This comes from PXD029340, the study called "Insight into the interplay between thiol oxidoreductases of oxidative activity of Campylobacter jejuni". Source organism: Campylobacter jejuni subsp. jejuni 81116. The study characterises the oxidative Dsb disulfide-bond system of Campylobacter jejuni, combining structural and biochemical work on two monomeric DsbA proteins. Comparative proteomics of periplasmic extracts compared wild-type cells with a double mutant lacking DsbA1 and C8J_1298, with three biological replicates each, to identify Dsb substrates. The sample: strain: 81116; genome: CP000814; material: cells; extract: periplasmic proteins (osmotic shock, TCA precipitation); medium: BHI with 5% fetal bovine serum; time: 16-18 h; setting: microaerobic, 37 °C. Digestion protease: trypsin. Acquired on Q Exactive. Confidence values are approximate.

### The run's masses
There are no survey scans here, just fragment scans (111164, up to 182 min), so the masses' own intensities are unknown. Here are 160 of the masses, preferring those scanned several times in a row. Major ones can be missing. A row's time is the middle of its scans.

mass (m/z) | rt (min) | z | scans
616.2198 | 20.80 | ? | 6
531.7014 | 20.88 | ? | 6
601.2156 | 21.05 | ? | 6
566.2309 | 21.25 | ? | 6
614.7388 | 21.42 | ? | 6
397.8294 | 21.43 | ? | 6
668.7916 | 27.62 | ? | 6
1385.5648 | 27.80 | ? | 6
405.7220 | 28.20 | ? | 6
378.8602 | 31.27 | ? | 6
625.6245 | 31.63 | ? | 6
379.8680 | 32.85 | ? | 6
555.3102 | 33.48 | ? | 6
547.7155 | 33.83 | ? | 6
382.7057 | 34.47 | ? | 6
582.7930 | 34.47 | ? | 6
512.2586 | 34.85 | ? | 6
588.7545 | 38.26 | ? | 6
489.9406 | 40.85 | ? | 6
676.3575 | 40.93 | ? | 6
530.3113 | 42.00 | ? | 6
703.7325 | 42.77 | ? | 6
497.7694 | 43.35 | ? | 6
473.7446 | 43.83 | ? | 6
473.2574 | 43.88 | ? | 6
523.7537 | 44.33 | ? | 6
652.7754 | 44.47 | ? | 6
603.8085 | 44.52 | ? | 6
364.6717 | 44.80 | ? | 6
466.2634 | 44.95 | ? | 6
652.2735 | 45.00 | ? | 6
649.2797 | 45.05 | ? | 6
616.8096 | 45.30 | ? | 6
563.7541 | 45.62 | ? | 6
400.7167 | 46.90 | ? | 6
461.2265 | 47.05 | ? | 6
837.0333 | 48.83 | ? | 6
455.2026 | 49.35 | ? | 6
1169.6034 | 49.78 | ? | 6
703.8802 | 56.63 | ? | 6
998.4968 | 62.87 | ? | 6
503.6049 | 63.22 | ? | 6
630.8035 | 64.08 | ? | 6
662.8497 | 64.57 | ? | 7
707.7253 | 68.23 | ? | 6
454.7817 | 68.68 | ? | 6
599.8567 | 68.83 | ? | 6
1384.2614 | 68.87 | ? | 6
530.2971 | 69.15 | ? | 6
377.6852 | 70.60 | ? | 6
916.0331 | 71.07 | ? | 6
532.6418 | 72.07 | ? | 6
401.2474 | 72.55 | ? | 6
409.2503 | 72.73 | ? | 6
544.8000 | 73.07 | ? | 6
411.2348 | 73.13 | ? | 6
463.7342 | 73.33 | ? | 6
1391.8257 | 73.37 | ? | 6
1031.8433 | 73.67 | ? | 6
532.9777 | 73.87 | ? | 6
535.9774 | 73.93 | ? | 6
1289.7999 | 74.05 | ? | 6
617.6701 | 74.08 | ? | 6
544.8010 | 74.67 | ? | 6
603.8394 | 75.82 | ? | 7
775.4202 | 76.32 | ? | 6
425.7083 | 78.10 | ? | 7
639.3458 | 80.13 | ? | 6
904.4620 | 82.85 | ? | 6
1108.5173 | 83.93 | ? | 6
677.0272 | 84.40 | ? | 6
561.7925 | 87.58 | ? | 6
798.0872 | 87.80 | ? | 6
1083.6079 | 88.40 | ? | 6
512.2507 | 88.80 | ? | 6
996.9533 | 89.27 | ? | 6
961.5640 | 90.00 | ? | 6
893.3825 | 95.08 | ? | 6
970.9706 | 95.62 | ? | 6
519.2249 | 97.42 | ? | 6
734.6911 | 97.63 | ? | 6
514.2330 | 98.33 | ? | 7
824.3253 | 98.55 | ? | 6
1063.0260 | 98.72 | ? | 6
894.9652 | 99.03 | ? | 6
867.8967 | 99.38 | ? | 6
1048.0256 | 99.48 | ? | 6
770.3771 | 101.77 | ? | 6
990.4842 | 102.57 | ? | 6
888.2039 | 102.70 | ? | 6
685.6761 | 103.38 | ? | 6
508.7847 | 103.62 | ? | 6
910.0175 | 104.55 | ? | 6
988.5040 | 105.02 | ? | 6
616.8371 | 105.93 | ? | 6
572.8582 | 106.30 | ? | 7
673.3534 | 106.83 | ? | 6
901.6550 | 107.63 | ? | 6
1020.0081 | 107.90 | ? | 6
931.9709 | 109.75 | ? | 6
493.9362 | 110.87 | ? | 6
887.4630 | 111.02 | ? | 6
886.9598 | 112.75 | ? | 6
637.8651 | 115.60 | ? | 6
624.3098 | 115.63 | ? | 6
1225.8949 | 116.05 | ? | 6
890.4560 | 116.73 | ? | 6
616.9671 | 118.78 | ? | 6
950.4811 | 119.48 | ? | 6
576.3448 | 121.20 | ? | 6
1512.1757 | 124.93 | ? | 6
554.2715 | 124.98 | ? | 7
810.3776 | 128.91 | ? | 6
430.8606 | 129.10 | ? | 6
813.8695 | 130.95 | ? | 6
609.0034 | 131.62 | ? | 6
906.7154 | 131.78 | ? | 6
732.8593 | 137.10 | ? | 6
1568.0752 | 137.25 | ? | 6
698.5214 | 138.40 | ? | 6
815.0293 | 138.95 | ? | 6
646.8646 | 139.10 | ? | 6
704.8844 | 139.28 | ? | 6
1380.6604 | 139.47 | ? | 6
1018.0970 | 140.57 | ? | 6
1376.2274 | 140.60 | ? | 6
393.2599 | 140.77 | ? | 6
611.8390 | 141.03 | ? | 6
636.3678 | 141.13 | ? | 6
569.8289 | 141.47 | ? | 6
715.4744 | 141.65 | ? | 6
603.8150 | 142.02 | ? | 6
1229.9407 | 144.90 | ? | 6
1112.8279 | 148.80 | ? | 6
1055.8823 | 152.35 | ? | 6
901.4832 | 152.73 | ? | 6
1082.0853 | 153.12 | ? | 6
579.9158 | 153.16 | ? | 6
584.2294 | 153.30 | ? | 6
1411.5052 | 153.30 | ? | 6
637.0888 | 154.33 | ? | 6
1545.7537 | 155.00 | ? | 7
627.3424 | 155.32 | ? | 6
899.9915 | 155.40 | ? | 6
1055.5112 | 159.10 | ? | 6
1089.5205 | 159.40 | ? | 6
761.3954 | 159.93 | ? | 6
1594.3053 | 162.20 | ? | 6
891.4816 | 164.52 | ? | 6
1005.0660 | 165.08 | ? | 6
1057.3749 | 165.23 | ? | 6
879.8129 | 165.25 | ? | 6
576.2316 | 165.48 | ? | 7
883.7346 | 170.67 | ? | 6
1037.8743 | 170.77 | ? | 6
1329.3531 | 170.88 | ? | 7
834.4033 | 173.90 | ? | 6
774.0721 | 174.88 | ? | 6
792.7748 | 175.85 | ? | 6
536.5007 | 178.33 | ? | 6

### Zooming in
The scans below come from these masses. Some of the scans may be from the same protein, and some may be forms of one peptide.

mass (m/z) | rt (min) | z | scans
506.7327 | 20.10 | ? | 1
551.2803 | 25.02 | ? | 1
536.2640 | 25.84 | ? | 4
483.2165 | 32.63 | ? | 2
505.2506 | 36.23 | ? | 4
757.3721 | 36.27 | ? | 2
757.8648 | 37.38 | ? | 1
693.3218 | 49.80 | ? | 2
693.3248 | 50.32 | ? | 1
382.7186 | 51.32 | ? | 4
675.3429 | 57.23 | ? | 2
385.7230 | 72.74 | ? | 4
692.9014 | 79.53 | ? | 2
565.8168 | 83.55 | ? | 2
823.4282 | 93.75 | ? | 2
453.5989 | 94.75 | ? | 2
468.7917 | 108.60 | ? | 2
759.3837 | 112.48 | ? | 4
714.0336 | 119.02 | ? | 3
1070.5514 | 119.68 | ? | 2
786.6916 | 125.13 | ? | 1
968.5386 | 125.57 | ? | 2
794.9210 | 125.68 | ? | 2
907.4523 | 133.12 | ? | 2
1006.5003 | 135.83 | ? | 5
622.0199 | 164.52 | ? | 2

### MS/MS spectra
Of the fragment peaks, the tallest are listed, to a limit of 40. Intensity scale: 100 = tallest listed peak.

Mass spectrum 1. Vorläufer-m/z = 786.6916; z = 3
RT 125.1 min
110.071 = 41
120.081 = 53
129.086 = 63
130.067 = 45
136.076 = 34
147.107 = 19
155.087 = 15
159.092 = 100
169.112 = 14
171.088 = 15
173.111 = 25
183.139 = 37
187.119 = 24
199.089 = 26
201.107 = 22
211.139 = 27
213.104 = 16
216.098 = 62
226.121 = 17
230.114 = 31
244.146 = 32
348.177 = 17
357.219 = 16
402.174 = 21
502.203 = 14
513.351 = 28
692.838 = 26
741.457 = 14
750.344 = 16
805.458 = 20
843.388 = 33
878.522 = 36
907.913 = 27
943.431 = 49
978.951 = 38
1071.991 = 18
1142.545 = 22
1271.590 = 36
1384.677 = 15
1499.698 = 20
Proposed peptide: TNWAAEWDIEC[Methylthio]DHLDRPIK - 99%
Protein: Uncharacterized protein (JYC20_000553, A0AAN3QUU2)
What each peak is: 110.071 imm(H) | 159.092 imm(W) | 216.098 b(2) | 402.174 b(3) | 513.351 y(4) | 692.838 y(11)^2 | 741.457 y(6) | 843.388 y(13)^2 | 878.522 y(7) | 907.913 y(14)^2 | 943.431 y(15)^2 | 978.951 y(16)^2 | 1071.991 y(17)^2 | 1142.545 y(9) | 1271.590 y(10) | 1384.677 y(11) | 1499.698 y(12)

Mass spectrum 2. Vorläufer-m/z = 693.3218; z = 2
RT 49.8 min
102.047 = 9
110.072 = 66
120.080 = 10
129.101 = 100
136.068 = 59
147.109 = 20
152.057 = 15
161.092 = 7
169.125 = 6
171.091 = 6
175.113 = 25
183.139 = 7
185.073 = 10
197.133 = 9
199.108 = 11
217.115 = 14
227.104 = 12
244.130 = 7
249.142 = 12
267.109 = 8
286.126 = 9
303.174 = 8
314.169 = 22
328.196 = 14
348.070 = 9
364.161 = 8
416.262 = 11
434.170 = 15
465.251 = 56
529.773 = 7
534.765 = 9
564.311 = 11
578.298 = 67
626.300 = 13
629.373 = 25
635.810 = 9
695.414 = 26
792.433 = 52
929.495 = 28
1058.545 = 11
Proposed peptide: DDPEHYNVIQR - 99%
Protein: Uncharacterized protein (JYC20_000553, A0AAN3QUU2)
What each peak is: 110.072 imm(H) | 199.108 int(PE-CO) | 227.104 int(PE) | 267.109 int(EH) | 303.174 y(2) | 364.161 int(PEH) | 416.262 y(3) | 465.251 y(7)^2 | 529.773 y(8)^2 | 578.298 y(9)^2 | 629.373 y(5) | 635.810 y(10)^2 | 792.433 y(6) | 929.495 y(7) | 1058.545 y(8)

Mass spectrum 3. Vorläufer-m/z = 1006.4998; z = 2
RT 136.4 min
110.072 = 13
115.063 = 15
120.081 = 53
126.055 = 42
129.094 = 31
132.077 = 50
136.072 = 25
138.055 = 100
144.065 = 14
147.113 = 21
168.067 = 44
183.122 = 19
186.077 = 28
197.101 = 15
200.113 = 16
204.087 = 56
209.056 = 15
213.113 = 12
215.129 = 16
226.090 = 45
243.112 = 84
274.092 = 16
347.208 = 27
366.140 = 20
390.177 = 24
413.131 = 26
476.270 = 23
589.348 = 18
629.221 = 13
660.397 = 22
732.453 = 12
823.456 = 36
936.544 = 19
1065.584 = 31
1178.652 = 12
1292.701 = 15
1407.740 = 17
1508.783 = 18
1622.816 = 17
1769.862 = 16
Proposed peptide: NQFNTDNLEIYAIESIK - 99%
Protein: Uncharacterized protein (JYC20_000553, A0AAN3QUU2)
What each peak is: 120.081 imm(F) | 147.113 y(1) | 243.112 b(2) | 390.177 b(3) | 476.270 y(4) | 589.348 y(5) | 660.397 y(6) | 823.456 y(7) | 936.544 y(8) | 1065.584 y(9) | 1178.652 y(10) | 1292.701 y(11) | 1407.740 y(12) | 1508.783 y(13) | 1622.816 y(14) | 1769.862 y(15)

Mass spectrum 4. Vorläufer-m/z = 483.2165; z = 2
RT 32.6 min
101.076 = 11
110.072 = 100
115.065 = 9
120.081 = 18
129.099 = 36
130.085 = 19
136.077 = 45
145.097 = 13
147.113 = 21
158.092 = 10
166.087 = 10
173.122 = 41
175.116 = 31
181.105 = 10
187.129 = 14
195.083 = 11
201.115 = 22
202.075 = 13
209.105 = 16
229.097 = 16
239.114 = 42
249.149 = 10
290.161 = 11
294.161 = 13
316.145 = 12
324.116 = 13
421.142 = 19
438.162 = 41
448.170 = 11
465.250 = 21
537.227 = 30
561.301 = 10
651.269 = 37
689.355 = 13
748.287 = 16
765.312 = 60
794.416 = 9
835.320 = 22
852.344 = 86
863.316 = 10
Proposed peptide: LSNNVNC[Methylthio]R - 99%
Protein: Uncharacterized protein (JYC20_000553, A0AAN3QUU2)
What each peak is: 158.092 y(1)-NH3 | 175.116 y(1) | 324.116 y(2) | 438.162 y(3) | 537.227 y(4) | 651.269 y(5) | 748.287 y(6)-NH3 | 765.312 y(6) | 835.320 y(7)-NH3 | 852.344 y(7)

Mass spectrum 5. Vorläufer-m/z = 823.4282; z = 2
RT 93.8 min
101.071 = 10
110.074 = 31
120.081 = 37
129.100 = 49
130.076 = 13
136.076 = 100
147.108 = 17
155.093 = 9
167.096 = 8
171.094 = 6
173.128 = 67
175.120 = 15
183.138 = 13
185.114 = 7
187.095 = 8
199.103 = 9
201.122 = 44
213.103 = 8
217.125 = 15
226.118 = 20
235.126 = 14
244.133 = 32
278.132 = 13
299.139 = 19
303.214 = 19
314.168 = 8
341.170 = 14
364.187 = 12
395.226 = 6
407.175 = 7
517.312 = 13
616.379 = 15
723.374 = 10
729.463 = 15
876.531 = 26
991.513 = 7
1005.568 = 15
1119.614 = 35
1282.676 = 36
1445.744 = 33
Proposed peptide: TVYYNEFLVVDRK - 99%
Protein: Uncharacterized protein (JYC20_000553, A0AAN3QUU2)
What each peak is: 120.081 imm(F) | 136.076 imm(Y) | 173.128 a(2) | 201.122 b(2) | 303.214 y(2) | 314.168 int(VVD) | 364.187 b(3) | 517.312 y(4) | 616.379 y(5) | 723.374 y(11)^2 | 729.463 y(6) | 876.531 y(7) | 1005.568 y(8) | 1119.614 y(9) | 1282.676 y(10) | 1445.744 y(11)

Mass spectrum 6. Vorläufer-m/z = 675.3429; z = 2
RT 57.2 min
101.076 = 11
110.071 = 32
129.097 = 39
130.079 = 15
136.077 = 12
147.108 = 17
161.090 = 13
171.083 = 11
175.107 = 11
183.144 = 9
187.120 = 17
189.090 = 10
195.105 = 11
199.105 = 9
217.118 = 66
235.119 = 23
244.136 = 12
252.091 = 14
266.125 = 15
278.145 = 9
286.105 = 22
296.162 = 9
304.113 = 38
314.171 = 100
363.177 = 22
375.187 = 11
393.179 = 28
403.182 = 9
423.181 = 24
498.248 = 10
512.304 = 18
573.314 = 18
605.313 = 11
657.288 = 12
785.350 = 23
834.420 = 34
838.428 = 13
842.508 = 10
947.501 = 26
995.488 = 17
Proposed peptide: TSDVITQSEEIK - 90%
Protein: Methyl-accepting chemotaxis protein (FMQ61_03110, A0A6C7MZ99)
What each peak is: 161.090 a(2) | 189.090 b(2) | 286.105 b(3)-H2O | 304.113 b(3) | 375.187 a(4) | 403.182 b(4) | 605.313 y(5) | 834.420 y(7) | 947.501 y(8)

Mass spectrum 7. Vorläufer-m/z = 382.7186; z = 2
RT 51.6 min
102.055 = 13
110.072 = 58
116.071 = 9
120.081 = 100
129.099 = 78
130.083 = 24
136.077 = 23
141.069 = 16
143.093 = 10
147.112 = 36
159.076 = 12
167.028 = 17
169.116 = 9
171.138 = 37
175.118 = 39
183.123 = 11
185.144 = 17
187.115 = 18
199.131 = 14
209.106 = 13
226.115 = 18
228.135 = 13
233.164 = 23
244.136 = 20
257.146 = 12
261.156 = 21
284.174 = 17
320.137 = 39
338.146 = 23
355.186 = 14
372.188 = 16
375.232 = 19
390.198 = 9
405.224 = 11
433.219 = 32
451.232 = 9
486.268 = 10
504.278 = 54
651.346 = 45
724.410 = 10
Proposed peptide: IFAATNK - 65% or anything else - 35%
Protein: Methyl-accepting chemotaxis protein (FMQ61_03110, A0A6C7MZ99), if the peptide is right
What each peak is: 120.081 imm(F) | 147.112 y(1) | 233.164 a(2) | 261.156 b(2) | 486.268 b(5)-H2O | 504.278 b(5) | 651.346 y(6)

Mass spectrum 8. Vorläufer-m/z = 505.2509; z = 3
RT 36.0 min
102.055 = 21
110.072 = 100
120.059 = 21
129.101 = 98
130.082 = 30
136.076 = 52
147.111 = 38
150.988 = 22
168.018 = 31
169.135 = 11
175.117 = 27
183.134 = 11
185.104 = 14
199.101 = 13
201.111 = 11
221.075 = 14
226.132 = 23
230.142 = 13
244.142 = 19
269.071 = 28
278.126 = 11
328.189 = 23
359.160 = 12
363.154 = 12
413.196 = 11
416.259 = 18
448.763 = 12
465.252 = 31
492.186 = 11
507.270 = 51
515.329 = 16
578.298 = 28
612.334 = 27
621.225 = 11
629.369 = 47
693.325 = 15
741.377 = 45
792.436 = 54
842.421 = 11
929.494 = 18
Compared with scan 2, this peptide measures about 128.10 Da heavier. Recurring here: scan 2's y(3), y(5), y(6), y(7), y(7)^2 and y(9)^2.
Proposed peptide: KDDPEHYNVIQR - 99%
Protein: Uncharacterized protein (JYC20_000553, A0AAN3QUU2)
What each peak is: 102.055 imm(E) | 110.072 imm(H) | 136.076 imm(Y) | 175.117 y(1) | 359.160 b(3) | 416.259 y(3) | 465.252 y(7)^2 | 515.329 y(4) | 578.298 y(9)^2 | 629.369 y(5) | 693.325 y(11)^2 | 792.436 y(6) | 929.494 y(7)

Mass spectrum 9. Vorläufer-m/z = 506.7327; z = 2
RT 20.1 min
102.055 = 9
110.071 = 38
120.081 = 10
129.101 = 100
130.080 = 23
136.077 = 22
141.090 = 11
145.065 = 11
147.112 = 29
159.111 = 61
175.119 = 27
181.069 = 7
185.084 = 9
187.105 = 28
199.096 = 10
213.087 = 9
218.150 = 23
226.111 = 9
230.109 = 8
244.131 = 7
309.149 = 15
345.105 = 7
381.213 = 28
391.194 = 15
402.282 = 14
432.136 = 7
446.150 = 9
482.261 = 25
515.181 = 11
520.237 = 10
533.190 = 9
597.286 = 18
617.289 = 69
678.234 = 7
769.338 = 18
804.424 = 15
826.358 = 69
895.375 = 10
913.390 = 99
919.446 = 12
Proposed peptide: VSGGDDTYAK - 99%
Protein: Uncharacterized protein (JYC20_000553, A0AAN3QUU2)
What each peak is: 129.101 y(1)-H2O | 136.077 imm(Y) | 147.112 y(1) | 159.111 a(2) | 187.105 b(2) | 218.150 y(2) | 244.131 b(3) | 345.105 int(GGDD) | 381.213 y(3) | 482.261 y(4) | 597.286 y(5) | 769.338 y(7) | 826.358 y(8) | 895.375 y(9)-H2O | 913.390 y(9)

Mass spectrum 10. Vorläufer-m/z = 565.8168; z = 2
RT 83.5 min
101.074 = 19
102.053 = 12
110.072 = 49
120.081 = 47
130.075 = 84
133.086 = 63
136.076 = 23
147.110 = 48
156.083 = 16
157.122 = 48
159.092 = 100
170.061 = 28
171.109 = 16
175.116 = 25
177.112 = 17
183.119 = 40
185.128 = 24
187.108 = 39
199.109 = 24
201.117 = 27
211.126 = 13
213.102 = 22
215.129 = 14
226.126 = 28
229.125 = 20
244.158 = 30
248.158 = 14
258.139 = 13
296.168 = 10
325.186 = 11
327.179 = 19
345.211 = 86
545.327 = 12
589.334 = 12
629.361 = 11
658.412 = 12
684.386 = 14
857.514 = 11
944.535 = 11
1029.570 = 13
Proposed peptide: WSAQISIPTK - 90%
Protein: Molybdopterin containing oxidoreductase (B6886_05945, A0A5T0XIH5)
What each peak is: 159.092 imm(W) | 248.158 y(2) | 345.211 y(3) | 545.327 y(5) | 658.412 y(6) | 857.514 y(8) | 944.535 y(9)

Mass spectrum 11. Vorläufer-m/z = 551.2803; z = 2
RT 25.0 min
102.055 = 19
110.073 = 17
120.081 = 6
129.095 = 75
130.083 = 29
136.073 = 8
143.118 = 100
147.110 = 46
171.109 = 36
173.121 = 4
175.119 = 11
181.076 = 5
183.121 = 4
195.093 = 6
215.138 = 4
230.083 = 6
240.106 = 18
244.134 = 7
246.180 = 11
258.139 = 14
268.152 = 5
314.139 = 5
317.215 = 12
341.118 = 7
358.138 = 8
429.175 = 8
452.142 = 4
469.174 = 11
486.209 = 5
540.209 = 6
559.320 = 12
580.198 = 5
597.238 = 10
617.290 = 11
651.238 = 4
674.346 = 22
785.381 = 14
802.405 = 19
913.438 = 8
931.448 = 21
Proposed peptide: GLEQDNQAVK - 99%
Protein: Methyl-accepting chemotaxis protein (FMQ61_03110, A0A6C7MZ99)
What each peak is: 102.055 imm(E) | 143.118 a(2) | 246.180 y(2) | 317.215 y(3) | 358.138 int(QDN) | 429.175 int(DNQA) | 559.320 y(5) | 674.346 y(6) | 785.381 y(7)-NH3 | 802.405 y(7) | 913.438 y(8)-H2O | 931.448 y(8)

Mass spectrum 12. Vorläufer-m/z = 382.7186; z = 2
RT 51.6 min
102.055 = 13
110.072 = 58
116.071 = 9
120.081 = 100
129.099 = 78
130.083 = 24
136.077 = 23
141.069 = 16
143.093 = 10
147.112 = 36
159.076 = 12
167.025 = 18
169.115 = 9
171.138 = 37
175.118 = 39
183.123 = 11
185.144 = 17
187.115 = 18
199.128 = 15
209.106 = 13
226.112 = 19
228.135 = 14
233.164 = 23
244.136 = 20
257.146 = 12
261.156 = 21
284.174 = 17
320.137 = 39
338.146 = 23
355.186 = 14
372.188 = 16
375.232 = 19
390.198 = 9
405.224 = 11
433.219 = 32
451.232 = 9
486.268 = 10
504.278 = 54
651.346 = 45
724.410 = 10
Proposed peptide: IFAATNK - 65% or anything else - 35%
Protein: Methyl-accepting chemotaxis protein (FMQ61_03110, A0A6C7MZ99), if the peptide is right
What each peak is: 120.081 imm(F) | 147.112 y(1) | 233.164 a(2) | 261.156 b(2) | 486.268 b(5)-H2O | 504.278 b(5) | 651.346 y(6)

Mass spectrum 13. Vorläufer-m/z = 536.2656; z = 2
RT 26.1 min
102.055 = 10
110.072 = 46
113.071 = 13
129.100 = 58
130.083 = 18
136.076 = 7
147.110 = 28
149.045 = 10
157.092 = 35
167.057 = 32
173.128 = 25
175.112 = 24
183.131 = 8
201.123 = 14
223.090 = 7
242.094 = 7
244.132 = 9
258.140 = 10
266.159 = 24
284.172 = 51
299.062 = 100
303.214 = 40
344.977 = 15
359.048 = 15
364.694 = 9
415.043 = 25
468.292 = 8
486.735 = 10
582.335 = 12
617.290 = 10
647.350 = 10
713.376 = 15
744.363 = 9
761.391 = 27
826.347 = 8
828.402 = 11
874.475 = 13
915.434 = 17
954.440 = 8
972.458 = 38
Proposed peptide: VGSDMNAIHK - 99%
Protein: Methyl-accepting chemotaxis protein (FMQ61_03110, A0A6C7MZ99)
What each peak is: 110.072 imm(H) | 129.100 a(2) | 147.110 y(1) | 244.132 b(3) | 266.159 y(2)-H2O | 284.172 y(2) | 468.292 y(4) | 486.735 y(9)^2 | 582.335 y(5) | 713.376 y(6) | 828.402 y(7) | 915.434 y(8) | 954.440 y(9)-H2O | 972.458 y(9)

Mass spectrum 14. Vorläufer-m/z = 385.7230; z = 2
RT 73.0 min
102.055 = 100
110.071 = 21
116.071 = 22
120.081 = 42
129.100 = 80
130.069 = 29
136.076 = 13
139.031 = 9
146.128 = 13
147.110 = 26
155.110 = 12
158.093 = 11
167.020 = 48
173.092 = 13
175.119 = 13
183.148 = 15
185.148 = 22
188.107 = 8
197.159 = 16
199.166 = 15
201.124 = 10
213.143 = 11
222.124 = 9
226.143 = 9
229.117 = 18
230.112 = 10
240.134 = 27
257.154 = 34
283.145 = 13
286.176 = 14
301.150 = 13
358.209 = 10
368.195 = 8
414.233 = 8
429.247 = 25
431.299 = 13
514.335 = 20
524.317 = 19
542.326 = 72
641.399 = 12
Proposed peptide: DIIAPNK - 70% or anything else - 30%
Protein: Cyclic dehypoxanthine futalosine synthase (mqnC, A0A5Y8Y5L4), if the peptide is right
What each peak is: 147.110 y(1) | 201.124 a(2) | 229.117 b(2) | 358.209 y(3) | 429.247 y(4) | 542.326 y(5)

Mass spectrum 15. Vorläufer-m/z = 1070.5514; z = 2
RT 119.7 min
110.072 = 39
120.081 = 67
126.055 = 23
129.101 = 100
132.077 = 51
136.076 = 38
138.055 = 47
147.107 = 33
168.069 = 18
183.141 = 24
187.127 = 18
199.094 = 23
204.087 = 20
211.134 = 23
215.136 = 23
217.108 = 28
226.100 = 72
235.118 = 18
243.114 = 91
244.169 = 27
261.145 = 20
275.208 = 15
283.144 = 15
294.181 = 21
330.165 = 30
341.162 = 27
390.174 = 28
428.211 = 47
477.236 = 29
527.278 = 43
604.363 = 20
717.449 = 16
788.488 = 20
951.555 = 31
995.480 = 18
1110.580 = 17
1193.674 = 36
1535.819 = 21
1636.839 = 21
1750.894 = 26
Relative to scan 3, the neutral mass is about 128.10 Da heavier. Recurring here: scan 3's b(3). Shifted by that mass: that scan's y(1) to 275.208 (y(2) here), y(4) to 604.363 (y(5) here), y(5) to 717.449 (y(6) here), y(6) to 788.488 (y(7) here), y(7) to 951.555 (y(8) here).
Proposed peptide: NQFNTDNLEIYAIESIKK - 90%
Protein: Uncharacterized protein (JYC20_000553, A0AAN3QUU2)
What each peak is: 120.081 imm(F) | 129.101 y(1)-H2O | 136.076 imm(Y) | 275.208 y(2) | 330.165 int(IES) | 390.174 b(3) | 477.236 int(EIYA) | 604.363 y(5) | 717.449 y(6) | 788.488 y(7) | 951.555 y(8) | 1193.674 y(10) | 1535.819 y(13) | 1750.894 y(15)

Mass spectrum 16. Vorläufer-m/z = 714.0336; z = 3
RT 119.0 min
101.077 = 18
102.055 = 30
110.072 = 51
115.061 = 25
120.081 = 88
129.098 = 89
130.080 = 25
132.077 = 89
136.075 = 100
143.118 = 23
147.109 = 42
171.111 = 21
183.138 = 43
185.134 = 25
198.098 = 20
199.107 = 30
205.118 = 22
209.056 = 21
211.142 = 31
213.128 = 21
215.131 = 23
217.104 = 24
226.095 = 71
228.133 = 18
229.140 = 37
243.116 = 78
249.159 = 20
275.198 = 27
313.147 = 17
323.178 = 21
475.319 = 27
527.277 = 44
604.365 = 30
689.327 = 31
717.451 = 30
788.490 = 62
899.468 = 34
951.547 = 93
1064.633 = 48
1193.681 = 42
Same neutral mass as scan 15, in a different charge state. Recurring here: scan 15's y(5), y(6), y(7), y(8) and y(10).
Proposed peptide: NQFNTDNLEIYAIESIKK - 90%
Protein: Uncharacterized protein (JYC20_000553, A0AAN3QUU2)
What each peak is: 102.055 imm(E) | 120.081 imm(F) | 136.075 imm(Y) | 475.319 y(4) | 604.365 y(5) | 717.451 y(6) | 788.490 y(7) | 951.547 y(8) | 1064.633 y(9) | 1193.681 y(10)

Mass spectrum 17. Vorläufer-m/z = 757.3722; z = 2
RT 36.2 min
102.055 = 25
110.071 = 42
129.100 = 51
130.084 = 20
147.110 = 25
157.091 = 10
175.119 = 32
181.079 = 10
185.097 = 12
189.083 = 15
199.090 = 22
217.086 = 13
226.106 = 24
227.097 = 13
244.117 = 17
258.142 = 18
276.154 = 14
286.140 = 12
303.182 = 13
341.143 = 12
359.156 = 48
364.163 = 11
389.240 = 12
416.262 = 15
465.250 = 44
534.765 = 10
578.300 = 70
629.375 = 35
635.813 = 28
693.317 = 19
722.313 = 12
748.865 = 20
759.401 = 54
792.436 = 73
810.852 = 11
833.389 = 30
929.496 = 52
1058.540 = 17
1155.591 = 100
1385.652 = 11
The same neutral mass as scan 8, in a different charge state and at about the same time. Shared peaks include scan 8's b(3), y(1), y(3), y(5), y(6), y(7), y(7)^2 and y(9)^2.
Proposed peptide: KDDPEHYNVIQR - 99%
Protein: Uncharacterized protein (JYC20_000553, A0AAN3QUU2)
What each peak is: 102.055 imm(E) | 110.071 imm(H) | 175.119 y(1) | 341.143 b(3)-H2O | 359.156 b(3) | 364.163 int(PEH) | 416.262 y(3) | 465.250 y(7)^2 | 578.300 y(9)^2 | 629.375 y(5) | 635.813 y(10)^2 | 722.313 b(6) | 748.865 p-NH3^2 | 792.436 y(6) | 929.496 y(7) | 1058.540 y(8) | 1155.591 y(9) | 1385.652 y(11)

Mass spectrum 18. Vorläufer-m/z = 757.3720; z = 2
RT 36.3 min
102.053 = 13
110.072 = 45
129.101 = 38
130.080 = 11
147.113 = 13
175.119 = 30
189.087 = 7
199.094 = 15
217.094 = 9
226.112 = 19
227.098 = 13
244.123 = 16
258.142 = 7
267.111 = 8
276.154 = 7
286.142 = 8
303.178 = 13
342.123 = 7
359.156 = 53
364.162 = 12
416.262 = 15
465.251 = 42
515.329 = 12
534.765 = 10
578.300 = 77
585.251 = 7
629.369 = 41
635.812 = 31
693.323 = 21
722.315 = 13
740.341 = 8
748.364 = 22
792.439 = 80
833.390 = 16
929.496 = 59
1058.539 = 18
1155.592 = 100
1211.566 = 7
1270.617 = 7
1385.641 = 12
Same precursor as scan 17 and at about the same time. Shared peaks include scan 17's y(6), y(7), y(7)^2, y(8), y(9), y(9)^2, y(10)^2 and y(11).
Proposed peptide: KDDPEHYNVIQR - 99%
Protein: Uncharacterized protein (JYC20_000553, A0AAN3QUU2)
What each peak is: 110.072 imm(H) | 175.119 y(1) | 267.111 int(EH) | 303.178 y(2) | 359.156 b(3) | 364.162 int(PEH) | 416.262 y(3) | 465.251 y(7)^2 | 515.329 y(4) | 578.300 y(9)^2 | 585.251 b(5) | 629.369 y(5) | 635.812 y(10)^2 | 693.323 y(11)^2 | 722.315 b(6) | 740.341 int(PEHYNV) | 748.364 p-H2O^2 | 792.439 y(6) | 929.496 y(7) | 1058.539 y(8) | 1155.592 y(9) | 1211.566 b(10) | 1270.617 y(10) | 1385.641 y(11)

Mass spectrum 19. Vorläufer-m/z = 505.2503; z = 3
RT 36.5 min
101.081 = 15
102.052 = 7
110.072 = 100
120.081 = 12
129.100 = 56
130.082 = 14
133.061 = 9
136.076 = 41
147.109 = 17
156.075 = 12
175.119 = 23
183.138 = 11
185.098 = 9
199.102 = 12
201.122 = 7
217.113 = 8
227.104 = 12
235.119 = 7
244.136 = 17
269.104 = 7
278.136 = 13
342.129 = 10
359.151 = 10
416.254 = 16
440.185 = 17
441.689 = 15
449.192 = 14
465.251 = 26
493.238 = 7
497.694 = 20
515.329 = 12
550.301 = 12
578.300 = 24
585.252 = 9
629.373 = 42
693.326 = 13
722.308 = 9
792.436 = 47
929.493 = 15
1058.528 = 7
The same neutral mass as scan 18, in a different charge state and at about the same time. The peaks in common include that scan's y(4), y(5), y(6), y(7), y(7)^2, y(8), y(9)^2 and y(11)^2.
Proposed peptide: KDDPEHYNVIQR - 99%
Protein: Uncharacterized protein (JYC20_000553, A0AAN3QUU2)
What each peak is: 110.072 imm(H) | 136.076 imm(Y) | 175.119 y(1) | 227.104 b(2)-NH3 | 342.129 b(3)-NH3 | 359.151 b(3) | 465.251 y(7)^2 | 515.329 y(4) | 578.300 y(9)^2 | 585.252 b(5) | 629.373 y(5) | 693.326 y(11)^2 | 722.308 b(6) | 792.436 y(6) | 929.493 y(7) | 1058.528 y(8)

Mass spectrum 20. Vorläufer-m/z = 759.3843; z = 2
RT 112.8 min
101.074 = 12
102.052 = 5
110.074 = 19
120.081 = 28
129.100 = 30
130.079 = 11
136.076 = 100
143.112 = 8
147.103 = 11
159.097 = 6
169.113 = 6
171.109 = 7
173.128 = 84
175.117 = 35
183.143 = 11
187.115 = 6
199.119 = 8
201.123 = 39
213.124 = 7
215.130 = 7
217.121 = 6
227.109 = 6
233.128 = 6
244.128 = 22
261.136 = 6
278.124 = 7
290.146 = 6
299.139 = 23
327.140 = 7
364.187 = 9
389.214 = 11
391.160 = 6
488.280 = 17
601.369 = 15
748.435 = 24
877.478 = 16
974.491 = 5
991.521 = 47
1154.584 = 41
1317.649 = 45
Against scan 5, this peptide measures about 128.09 Da lighter. The peaks in common include scan 5's b(2) and b(3). Moved by the same mass: that scan's y(4) to 389.214 (y(3) here), y(5) to 488.280 (y(4) here), y(6) to 601.369 (y(5) here), y(7) to 748.435 (y(6) here), y(8) to 877.478 (y(7) here).
Proposed peptide: TVYYNEFLVVDR - 99%
Protein: Uncharacterized protein (JYC20_000553, A0AAN3QUU2)
What each peak is: 120.081 imm(F) | 136.076 imm(Y) | 173.128 a(2) | 175.117 y(1) | 201.123 b(2) | 290.146 y(2) | 364.187 b(3) | 389.214 y(3) | 391.160 int(NEF) | 488.280 y(4) | 601.369 y(5) | 748.435 y(6) | 877.478 y(7) | 974.491 y(8)-NH3 | 991.521 y(8) | 1154.584 y(9) | 1317.649 y(10)

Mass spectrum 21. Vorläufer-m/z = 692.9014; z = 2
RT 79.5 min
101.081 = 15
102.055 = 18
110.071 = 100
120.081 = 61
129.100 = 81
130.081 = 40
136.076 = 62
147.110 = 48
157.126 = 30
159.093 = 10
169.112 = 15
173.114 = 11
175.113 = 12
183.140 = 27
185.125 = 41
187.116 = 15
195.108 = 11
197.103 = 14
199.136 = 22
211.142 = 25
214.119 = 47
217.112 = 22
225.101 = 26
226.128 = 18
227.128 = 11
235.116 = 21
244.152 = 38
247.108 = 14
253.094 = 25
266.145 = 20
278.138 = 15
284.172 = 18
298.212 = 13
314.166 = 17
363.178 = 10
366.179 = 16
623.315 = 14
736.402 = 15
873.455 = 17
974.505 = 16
Proposed peptide: ALILTHLYGNAAK - 99%
Protein: UDP-N-acetylbacillosamine transaminase (pglE, Q0P9D3)
What each peak is: 110.071 imm(H) | 136.076 imm(Y) | 185.125 b(2) | 298.212 b(3) | 623.315 y(6) | 736.402 y(7) | 873.455 y(8) | 974.505 y(9)

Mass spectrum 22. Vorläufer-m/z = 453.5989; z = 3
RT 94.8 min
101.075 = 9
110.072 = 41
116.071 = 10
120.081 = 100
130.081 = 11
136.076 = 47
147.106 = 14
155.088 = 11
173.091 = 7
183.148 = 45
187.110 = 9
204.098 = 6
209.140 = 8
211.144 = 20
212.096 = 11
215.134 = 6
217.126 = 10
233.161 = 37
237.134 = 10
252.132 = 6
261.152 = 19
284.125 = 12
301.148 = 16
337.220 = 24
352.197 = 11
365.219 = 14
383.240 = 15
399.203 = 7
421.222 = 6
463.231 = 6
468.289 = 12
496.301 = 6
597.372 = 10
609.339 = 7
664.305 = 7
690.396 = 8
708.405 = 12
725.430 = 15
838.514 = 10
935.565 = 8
Proposed peptide: LFYPIQTIHVK - 90%
Protein: DNA-directed RNA polymerase subunit beta (rpoB, A8FKR3)
What each peak is: 110.072 imm(H) | 120.081 imm(F) | 136.076 imm(Y) | 183.148 int(PI-CO) | 209.140 int(HV-CO) | 211.144 int(PI) | 237.134 int(HV) | 352.197 int(TIH) | 383.240 y(3) | 468.289 y(8)^2 | 597.372 y(5) | 690.396 int(PIQTIH) | 708.405 y(6)-NH3 | 725.430 y(6) | 838.514 y(7) | 935.565 y(8)

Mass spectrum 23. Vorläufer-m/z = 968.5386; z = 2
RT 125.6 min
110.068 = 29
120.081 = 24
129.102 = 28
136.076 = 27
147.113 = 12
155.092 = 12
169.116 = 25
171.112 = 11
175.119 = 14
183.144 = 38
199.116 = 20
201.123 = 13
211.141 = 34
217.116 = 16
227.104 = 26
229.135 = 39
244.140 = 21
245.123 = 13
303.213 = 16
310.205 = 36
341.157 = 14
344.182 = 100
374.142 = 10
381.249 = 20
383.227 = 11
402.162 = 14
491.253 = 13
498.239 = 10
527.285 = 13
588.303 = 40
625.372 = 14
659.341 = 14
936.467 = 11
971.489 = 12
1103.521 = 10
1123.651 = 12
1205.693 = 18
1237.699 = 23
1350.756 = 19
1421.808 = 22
Proposed peptide: SENALALNSATAALHLALR - 60% or anything else - 40%
Protein: UDP-N-acetylbacillosamine transaminase (pglE, Q0P9D3), if the peptide is right
What each peak is: 175.119 y(1) | 402.162 b(4) | 971.489 b(10) | 1123.651 y(11) | 1237.699 y(12) | 1421.808 y(14)

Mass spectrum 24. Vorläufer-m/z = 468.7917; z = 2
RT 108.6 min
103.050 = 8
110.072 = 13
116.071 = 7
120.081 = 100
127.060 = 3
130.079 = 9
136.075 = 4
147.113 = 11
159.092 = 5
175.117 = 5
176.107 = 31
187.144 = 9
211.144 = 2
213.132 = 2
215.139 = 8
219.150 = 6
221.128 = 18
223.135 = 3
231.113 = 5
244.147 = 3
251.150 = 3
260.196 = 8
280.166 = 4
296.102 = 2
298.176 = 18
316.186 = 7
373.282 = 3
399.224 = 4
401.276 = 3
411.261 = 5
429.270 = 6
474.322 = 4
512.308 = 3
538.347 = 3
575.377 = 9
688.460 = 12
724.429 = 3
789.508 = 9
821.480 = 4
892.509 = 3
Proposed peptide: FTLTTLIK - 99%
Protein: DNA-directed RNA polymerase subunit beta (rpoB, A8FKR3)
What each peak is: 120.081 imm(F) | 147.113 y(1) | 187.144 int(TL-CO) | 215.139 int(TL) | 221.128 a(2) | 231.113 b(2)-H2O | 260.196 y(2) | 298.176 int(TLT-H2O) | 316.186 int(TLT) | 373.282 y(3) | 429.270 int(LTTL) | 575.377 y(5) | 688.460 y(6) | 789.508 y(7)

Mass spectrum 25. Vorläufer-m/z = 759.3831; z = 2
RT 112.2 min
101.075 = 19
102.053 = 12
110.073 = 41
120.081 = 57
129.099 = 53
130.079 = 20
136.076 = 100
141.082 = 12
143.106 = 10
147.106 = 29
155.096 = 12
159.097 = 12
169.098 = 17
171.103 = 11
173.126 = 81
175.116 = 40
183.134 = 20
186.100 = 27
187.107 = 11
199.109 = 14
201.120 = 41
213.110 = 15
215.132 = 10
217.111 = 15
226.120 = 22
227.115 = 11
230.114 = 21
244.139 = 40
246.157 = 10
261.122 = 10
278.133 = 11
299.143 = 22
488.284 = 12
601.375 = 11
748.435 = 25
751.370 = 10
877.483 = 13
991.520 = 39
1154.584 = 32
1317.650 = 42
Same precursor as scan 20. Recurring here: that scan's y(1), y(4), y(5), y(6), y(7), y(8), y(9) and y(10).
Proposed peptide: TVYYNEFLVVDR - 99%
Protein: Uncharacterized protein (JYC20_000553, A0AAN3QUU2)
What each peak is: 120.081 imm(F) | 136.076 imm(Y) | 173.126 a(2) | 175.116 y(1) | 201.120 b(2) | 488.284 y(4) | 601.375 y(5) | 748.435 y(6) | 877.483 y(7) | 991.520 y(8) | 1154.584 y(9) | 1317.650 y(10)

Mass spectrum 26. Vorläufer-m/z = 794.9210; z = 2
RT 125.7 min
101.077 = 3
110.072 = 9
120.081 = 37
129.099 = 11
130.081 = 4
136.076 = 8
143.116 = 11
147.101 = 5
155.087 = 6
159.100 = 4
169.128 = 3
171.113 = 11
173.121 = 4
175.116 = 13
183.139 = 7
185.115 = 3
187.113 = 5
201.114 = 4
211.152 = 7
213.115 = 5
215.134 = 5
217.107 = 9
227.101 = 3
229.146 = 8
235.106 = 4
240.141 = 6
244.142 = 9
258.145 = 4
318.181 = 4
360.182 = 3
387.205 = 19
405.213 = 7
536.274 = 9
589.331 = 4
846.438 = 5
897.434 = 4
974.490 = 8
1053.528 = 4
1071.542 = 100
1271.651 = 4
Proposed peptide: GLFSIPGAGAEVLSDR - 99%
Protein: Cyclic dehypoxanthine futalosine synthase (mqnC, A0A5Y8Y5L4)
What each peak is: 120.081 imm(F) | 143.116 a(2) | 171.113 b(2) | 175.116 y(1) | 235.106 int(FS) | 318.181 b(3) | 387.205 b(4)-H2O | 405.213 b(4) | 536.274 y(11)^2 | 589.331 y(5) | 846.438 y(8) | 974.490 y(10) | 1053.528 y(11)-H2O | 1071.542 y(11) | 1271.651 y(13)

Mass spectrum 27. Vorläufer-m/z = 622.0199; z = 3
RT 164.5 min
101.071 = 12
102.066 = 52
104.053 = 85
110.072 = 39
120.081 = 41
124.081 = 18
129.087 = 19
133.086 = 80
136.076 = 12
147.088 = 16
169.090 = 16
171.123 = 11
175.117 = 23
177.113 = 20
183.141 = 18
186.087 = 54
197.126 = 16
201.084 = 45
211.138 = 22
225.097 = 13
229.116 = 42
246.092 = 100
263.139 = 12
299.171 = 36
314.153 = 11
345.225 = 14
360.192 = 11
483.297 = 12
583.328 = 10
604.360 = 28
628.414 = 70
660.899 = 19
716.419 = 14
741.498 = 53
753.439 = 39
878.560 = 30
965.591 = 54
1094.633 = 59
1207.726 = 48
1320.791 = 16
Proposed peptide: MNIGQILESHLGLIGLR - 99%
Protein: DNA-directed RNA polymerase subunit beta (rpoB, A8FKR3)
What each peak is: 101.071 imm(Q) | 104.053 imm(M) | 110.072 imm(H) | 175.117 y(1) | 186.087 int(GQ) | 225.097 int(SH) | 246.092 b(2) | 299.171 int(IGQ) | 345.225 y(3) | 483.297 y(9)^2 | 604.360 y(11)^2 | 628.414 y(6) | 660.899 y(12)^2 | 716.419 y(13)-NH3^2 | 741.498 y(7) | 753.439 y(14)^2 | 878.560 y(8) | 965.591 y(9) | 1094.633 y(10) | 1207.726 y(11) | 1320.791 y(12)

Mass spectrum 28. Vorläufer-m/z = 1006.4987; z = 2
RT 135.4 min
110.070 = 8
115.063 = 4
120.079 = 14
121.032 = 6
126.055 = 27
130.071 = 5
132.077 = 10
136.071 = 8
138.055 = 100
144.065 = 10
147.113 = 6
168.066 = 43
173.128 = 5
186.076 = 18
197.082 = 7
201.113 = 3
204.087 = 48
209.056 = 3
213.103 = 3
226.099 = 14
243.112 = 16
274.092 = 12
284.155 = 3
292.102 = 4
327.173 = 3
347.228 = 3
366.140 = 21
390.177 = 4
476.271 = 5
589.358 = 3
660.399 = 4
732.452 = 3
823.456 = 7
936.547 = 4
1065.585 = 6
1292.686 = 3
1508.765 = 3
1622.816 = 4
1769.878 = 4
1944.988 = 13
The same precursor as scan 3. The peaks in common include that scan's y(6), y(7), y(8), y(9), y(11), y(13), y(14) and y(15).
Proposed peptide: NQFNTDNLEIYAIESIK - 99%
Protein: Uncharacterized protein (JYC20_000553, A0AAN3QUU2)
What each peak is: 120.079 imm(F) | 147.113 y(1) | 243.112 b(2) | 347.228 y(3) | 390.177 b(3) | 476.271 y(4) | 589.358 y(5) | 660.399 y(6) | 823.456 y(7) | 936.547 y(8) | 1065.585 y(9) | 1292.686 y(11) | 1508.765 y(13) | 1622.816 y(14) | 1769.878 y(15)

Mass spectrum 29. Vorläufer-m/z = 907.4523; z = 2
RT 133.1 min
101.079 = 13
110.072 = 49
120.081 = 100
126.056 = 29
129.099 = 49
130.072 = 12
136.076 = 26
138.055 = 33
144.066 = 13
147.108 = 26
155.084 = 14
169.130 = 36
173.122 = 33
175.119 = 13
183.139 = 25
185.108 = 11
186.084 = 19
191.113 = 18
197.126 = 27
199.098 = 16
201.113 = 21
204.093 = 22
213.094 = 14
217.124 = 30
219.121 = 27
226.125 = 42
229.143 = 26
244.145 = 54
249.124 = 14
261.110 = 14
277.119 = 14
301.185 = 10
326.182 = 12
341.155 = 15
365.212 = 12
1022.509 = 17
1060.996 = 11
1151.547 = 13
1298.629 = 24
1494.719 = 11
Proposed peptide: FATPVFEGVNIEEFSK - 70% or anything else - 30%
Protein: DNA-directed RNA polymerase subunit beta (rpoB, A8FKR3), if the peptide is right
What each peak is: 120.081 imm(F) | 1022.509 y(9) | 1151.547 y(10) | 1298.629 y(11) | 1494.719 y(13)

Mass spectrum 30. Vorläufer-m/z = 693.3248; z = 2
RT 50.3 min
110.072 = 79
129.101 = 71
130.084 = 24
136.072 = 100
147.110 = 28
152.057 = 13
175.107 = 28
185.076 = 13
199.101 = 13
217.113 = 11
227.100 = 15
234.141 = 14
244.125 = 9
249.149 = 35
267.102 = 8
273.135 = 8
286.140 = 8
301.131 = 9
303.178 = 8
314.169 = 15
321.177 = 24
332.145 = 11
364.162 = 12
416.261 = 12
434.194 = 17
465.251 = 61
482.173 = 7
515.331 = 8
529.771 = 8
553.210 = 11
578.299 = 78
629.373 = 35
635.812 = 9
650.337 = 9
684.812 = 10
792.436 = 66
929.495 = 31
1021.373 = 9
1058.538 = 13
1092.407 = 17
Same precursor as scan 2. Recurring here: that scan's y(5), y(6), y(7), y(7)^2, y(8), y(8)^2, y(9)^2 and y(10)^2.
Proposed peptide: DDPEHYNVIQR - 99%
Protein: Uncharacterized protein (JYC20_000553, A0AAN3QUU2)
What each peak is: 110.072 imm(H) | 227.100 int(PE) | 273.135 int(HY-CO) | 301.131 int(HY) | 303.178 y(2) | 364.162 int(PEH) | 416.261 y(3) | 465.251 y(7)^2 | 515.331 y(4) | 529.771 y(8)^2 | 578.299 y(9)^2 | 629.373 y(5) | 635.812 y(10)^2 | 684.812 p-NH3^2 | 792.436 y(6) | 929.495 y(7) | 1058.538 y(8)

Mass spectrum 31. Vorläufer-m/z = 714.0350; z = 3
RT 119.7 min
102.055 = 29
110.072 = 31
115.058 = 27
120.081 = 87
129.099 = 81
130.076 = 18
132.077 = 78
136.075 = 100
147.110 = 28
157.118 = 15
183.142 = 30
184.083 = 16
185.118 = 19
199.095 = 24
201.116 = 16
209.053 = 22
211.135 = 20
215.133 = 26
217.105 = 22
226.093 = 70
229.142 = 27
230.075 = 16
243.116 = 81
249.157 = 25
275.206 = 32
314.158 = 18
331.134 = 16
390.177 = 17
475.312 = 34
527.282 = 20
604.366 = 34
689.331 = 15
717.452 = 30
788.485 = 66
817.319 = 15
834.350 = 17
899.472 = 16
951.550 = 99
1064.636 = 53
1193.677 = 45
The same precursor as scan 16. The peaks in common include scan 16's y(5), y(6), y(7), y(8), y(9) and y(10).
Proposed peptide: NQFNTDNLEIYAIESIKK - 99%
Protein: Uncharacterized protein (JYC20_000553, A0AAN3QUU2)
What each peak is: 102.055 imm(E) | 120.081 imm(F) | 136.075 imm(Y) | 147.110 y(1) | 230.075 int(DN) | 275.206 y(2) | 390.177 b(3) | 604.366 y(5) | 717.452 y(6) | 788.485 y(7) | 817.319 b(7)-NH3 | 834.350 b(7) | 951.550 y(8) | 1064.636 y(9) | 1193.677 y(10)

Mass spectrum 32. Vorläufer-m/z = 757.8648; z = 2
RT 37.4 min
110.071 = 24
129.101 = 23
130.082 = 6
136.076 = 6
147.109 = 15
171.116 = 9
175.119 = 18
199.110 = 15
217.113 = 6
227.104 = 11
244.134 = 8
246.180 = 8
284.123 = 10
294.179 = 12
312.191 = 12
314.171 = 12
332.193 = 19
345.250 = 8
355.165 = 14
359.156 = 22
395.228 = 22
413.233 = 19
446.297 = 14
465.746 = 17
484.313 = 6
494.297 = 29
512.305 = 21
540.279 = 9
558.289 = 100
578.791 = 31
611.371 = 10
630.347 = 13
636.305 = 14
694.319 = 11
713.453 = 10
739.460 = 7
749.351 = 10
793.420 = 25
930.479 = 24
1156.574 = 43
Proposed peptide: KDDPHEYDVIQR - 75% or KDDPEHYDVIQR - 15%
These differ by one swap of neighbours.
Protein: a variant or close relative of Uncharacterized protein (JYC20_000553, A0AAN3QUU2), if the peptide is right
What each peak is for the leading candidate: 110.071 imm(H) | 136.076 imm(Y) | 175.119 y(1) | 227.104 b(2)-NH3 | 359.156 b(3) | 578.791 y(9)^2 | 636.305 y(10)^2 | 749.351 p-NH3^2 | 793.420 y(6) | 1156.574 y(9)

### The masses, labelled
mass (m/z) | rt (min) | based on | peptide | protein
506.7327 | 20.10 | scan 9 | VSGGDDTYAK | Uncharacterized protein (A0AAN3QUU2)
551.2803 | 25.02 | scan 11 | GLEQDNQAVK | Methyl-accepting chemotaxis protein (A0A6C7MZ99)
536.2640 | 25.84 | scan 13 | VGSDMNAIHK | Methyl-accepting chemotaxis protein (A0A6C7MZ99)
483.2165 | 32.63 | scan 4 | LSNNVNC[Methylthio]R | Uncharacterized protein (A0AAN3QUU2)
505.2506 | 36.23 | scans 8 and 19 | KDDPEHYNVIQR | Uncharacterized protein (A0AAN3QUU2)
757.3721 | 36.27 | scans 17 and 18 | KDDPEHYNVIQR | Uncharacterized protein (A0AAN3QUU2)
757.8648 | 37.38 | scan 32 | KDDPHEYDVIQR (uncertain) | a variant or close relative of Uncharacterized protein (A0AAN3QUU2), if the peptide is right
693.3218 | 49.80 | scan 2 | DDPEHYNVIQR | Uncharacterized protein (A0AAN3QUU2)
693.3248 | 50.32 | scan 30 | DDPEHYNVIQR | Uncharacterized protein (A0AAN3QUU2)
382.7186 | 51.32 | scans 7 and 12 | IFAATNK (uncertain) | Methyl-accepting chemotaxis protein (A0A6C7MZ99), if the peptide is right
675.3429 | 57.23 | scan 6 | TSDVITQSEEIK | Methyl-accepting chemotaxis protein (A0A6C7MZ99)
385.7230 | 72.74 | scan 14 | DIIAPNK (uncertain) | mqnC, if the peptide is right
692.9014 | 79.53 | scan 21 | ALILTHLYGNAAK | pglE
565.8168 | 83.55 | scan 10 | WSAQISIPTK | Molybdopterin containing oxidoreductase (A0A5T0XIH5)
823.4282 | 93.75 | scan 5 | TVYYNEFLVVDRK | Uncharacterized protein (A0AAN3QUU2)
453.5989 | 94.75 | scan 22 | LFYPIQTIHVK | rpoB
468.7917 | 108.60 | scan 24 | FTLTTLIK | rpoB
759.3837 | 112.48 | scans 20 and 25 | TVYYNEFLVVDR | Uncharacterized protein (A0AAN3QUU2)
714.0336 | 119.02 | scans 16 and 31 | NQFNTDNLEIYAIESIKK | Uncharacterized protein (A0AAN3QUU2)
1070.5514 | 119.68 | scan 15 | NQFNTDNLEIYAIESIKK | Uncharacterized protein (A0AAN3QUU2)
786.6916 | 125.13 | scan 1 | TNWAAEWDIEC[Methylthio]DHLDRPIK | Uncharacterized protein (A0AAN3QUU2)
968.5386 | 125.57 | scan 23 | SENALALNSATAALHLALR (uncertain) | pglE, if the peptide is right
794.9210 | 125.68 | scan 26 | GLFSIPGAGAEVLSDR | mqnC
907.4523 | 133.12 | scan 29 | FATPVFEGVNIEEFSK (uncertain) | rpoB, if the peptide is right
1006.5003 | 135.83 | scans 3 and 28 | NQFNTDNLEIYAIESIK | Uncharacterized protein (A0AAN3QUU2)
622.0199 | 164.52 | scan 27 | MNIGQILESHLGLIGLR | rpoB

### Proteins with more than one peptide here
- Scans 1, 2, 3, 4, 5, 8, 9, 15, 16, 17, 18, 19, 20, 25, 28, 30 and 31: 9 peptides of Uncharacterized protein (JYC20_000553, A0AAN3QUU2). These scans cover residues 33-42, 54-82 and 97-136 of its 147 residues. Scan 32 may belong here too.
- Scans 6, 11 and 13: 3 peptides of Methyl-accepting chemotaxis protein (FMQ61_03110, A0A6C7MZ99). These scans cover residues 369-378, 423-432 and 524-535 of its 662 residues. Scans 7 and 12 may belong here too.
- Scans 22, 24 and 27: 3 peptides of DNA-directed RNA polymerase subunit beta (rpoB, A8FKR3). These scans cover residues 223-233, 1020-1027 and 1133-1149 of its 1375 residues. Scan 29 may belong here too.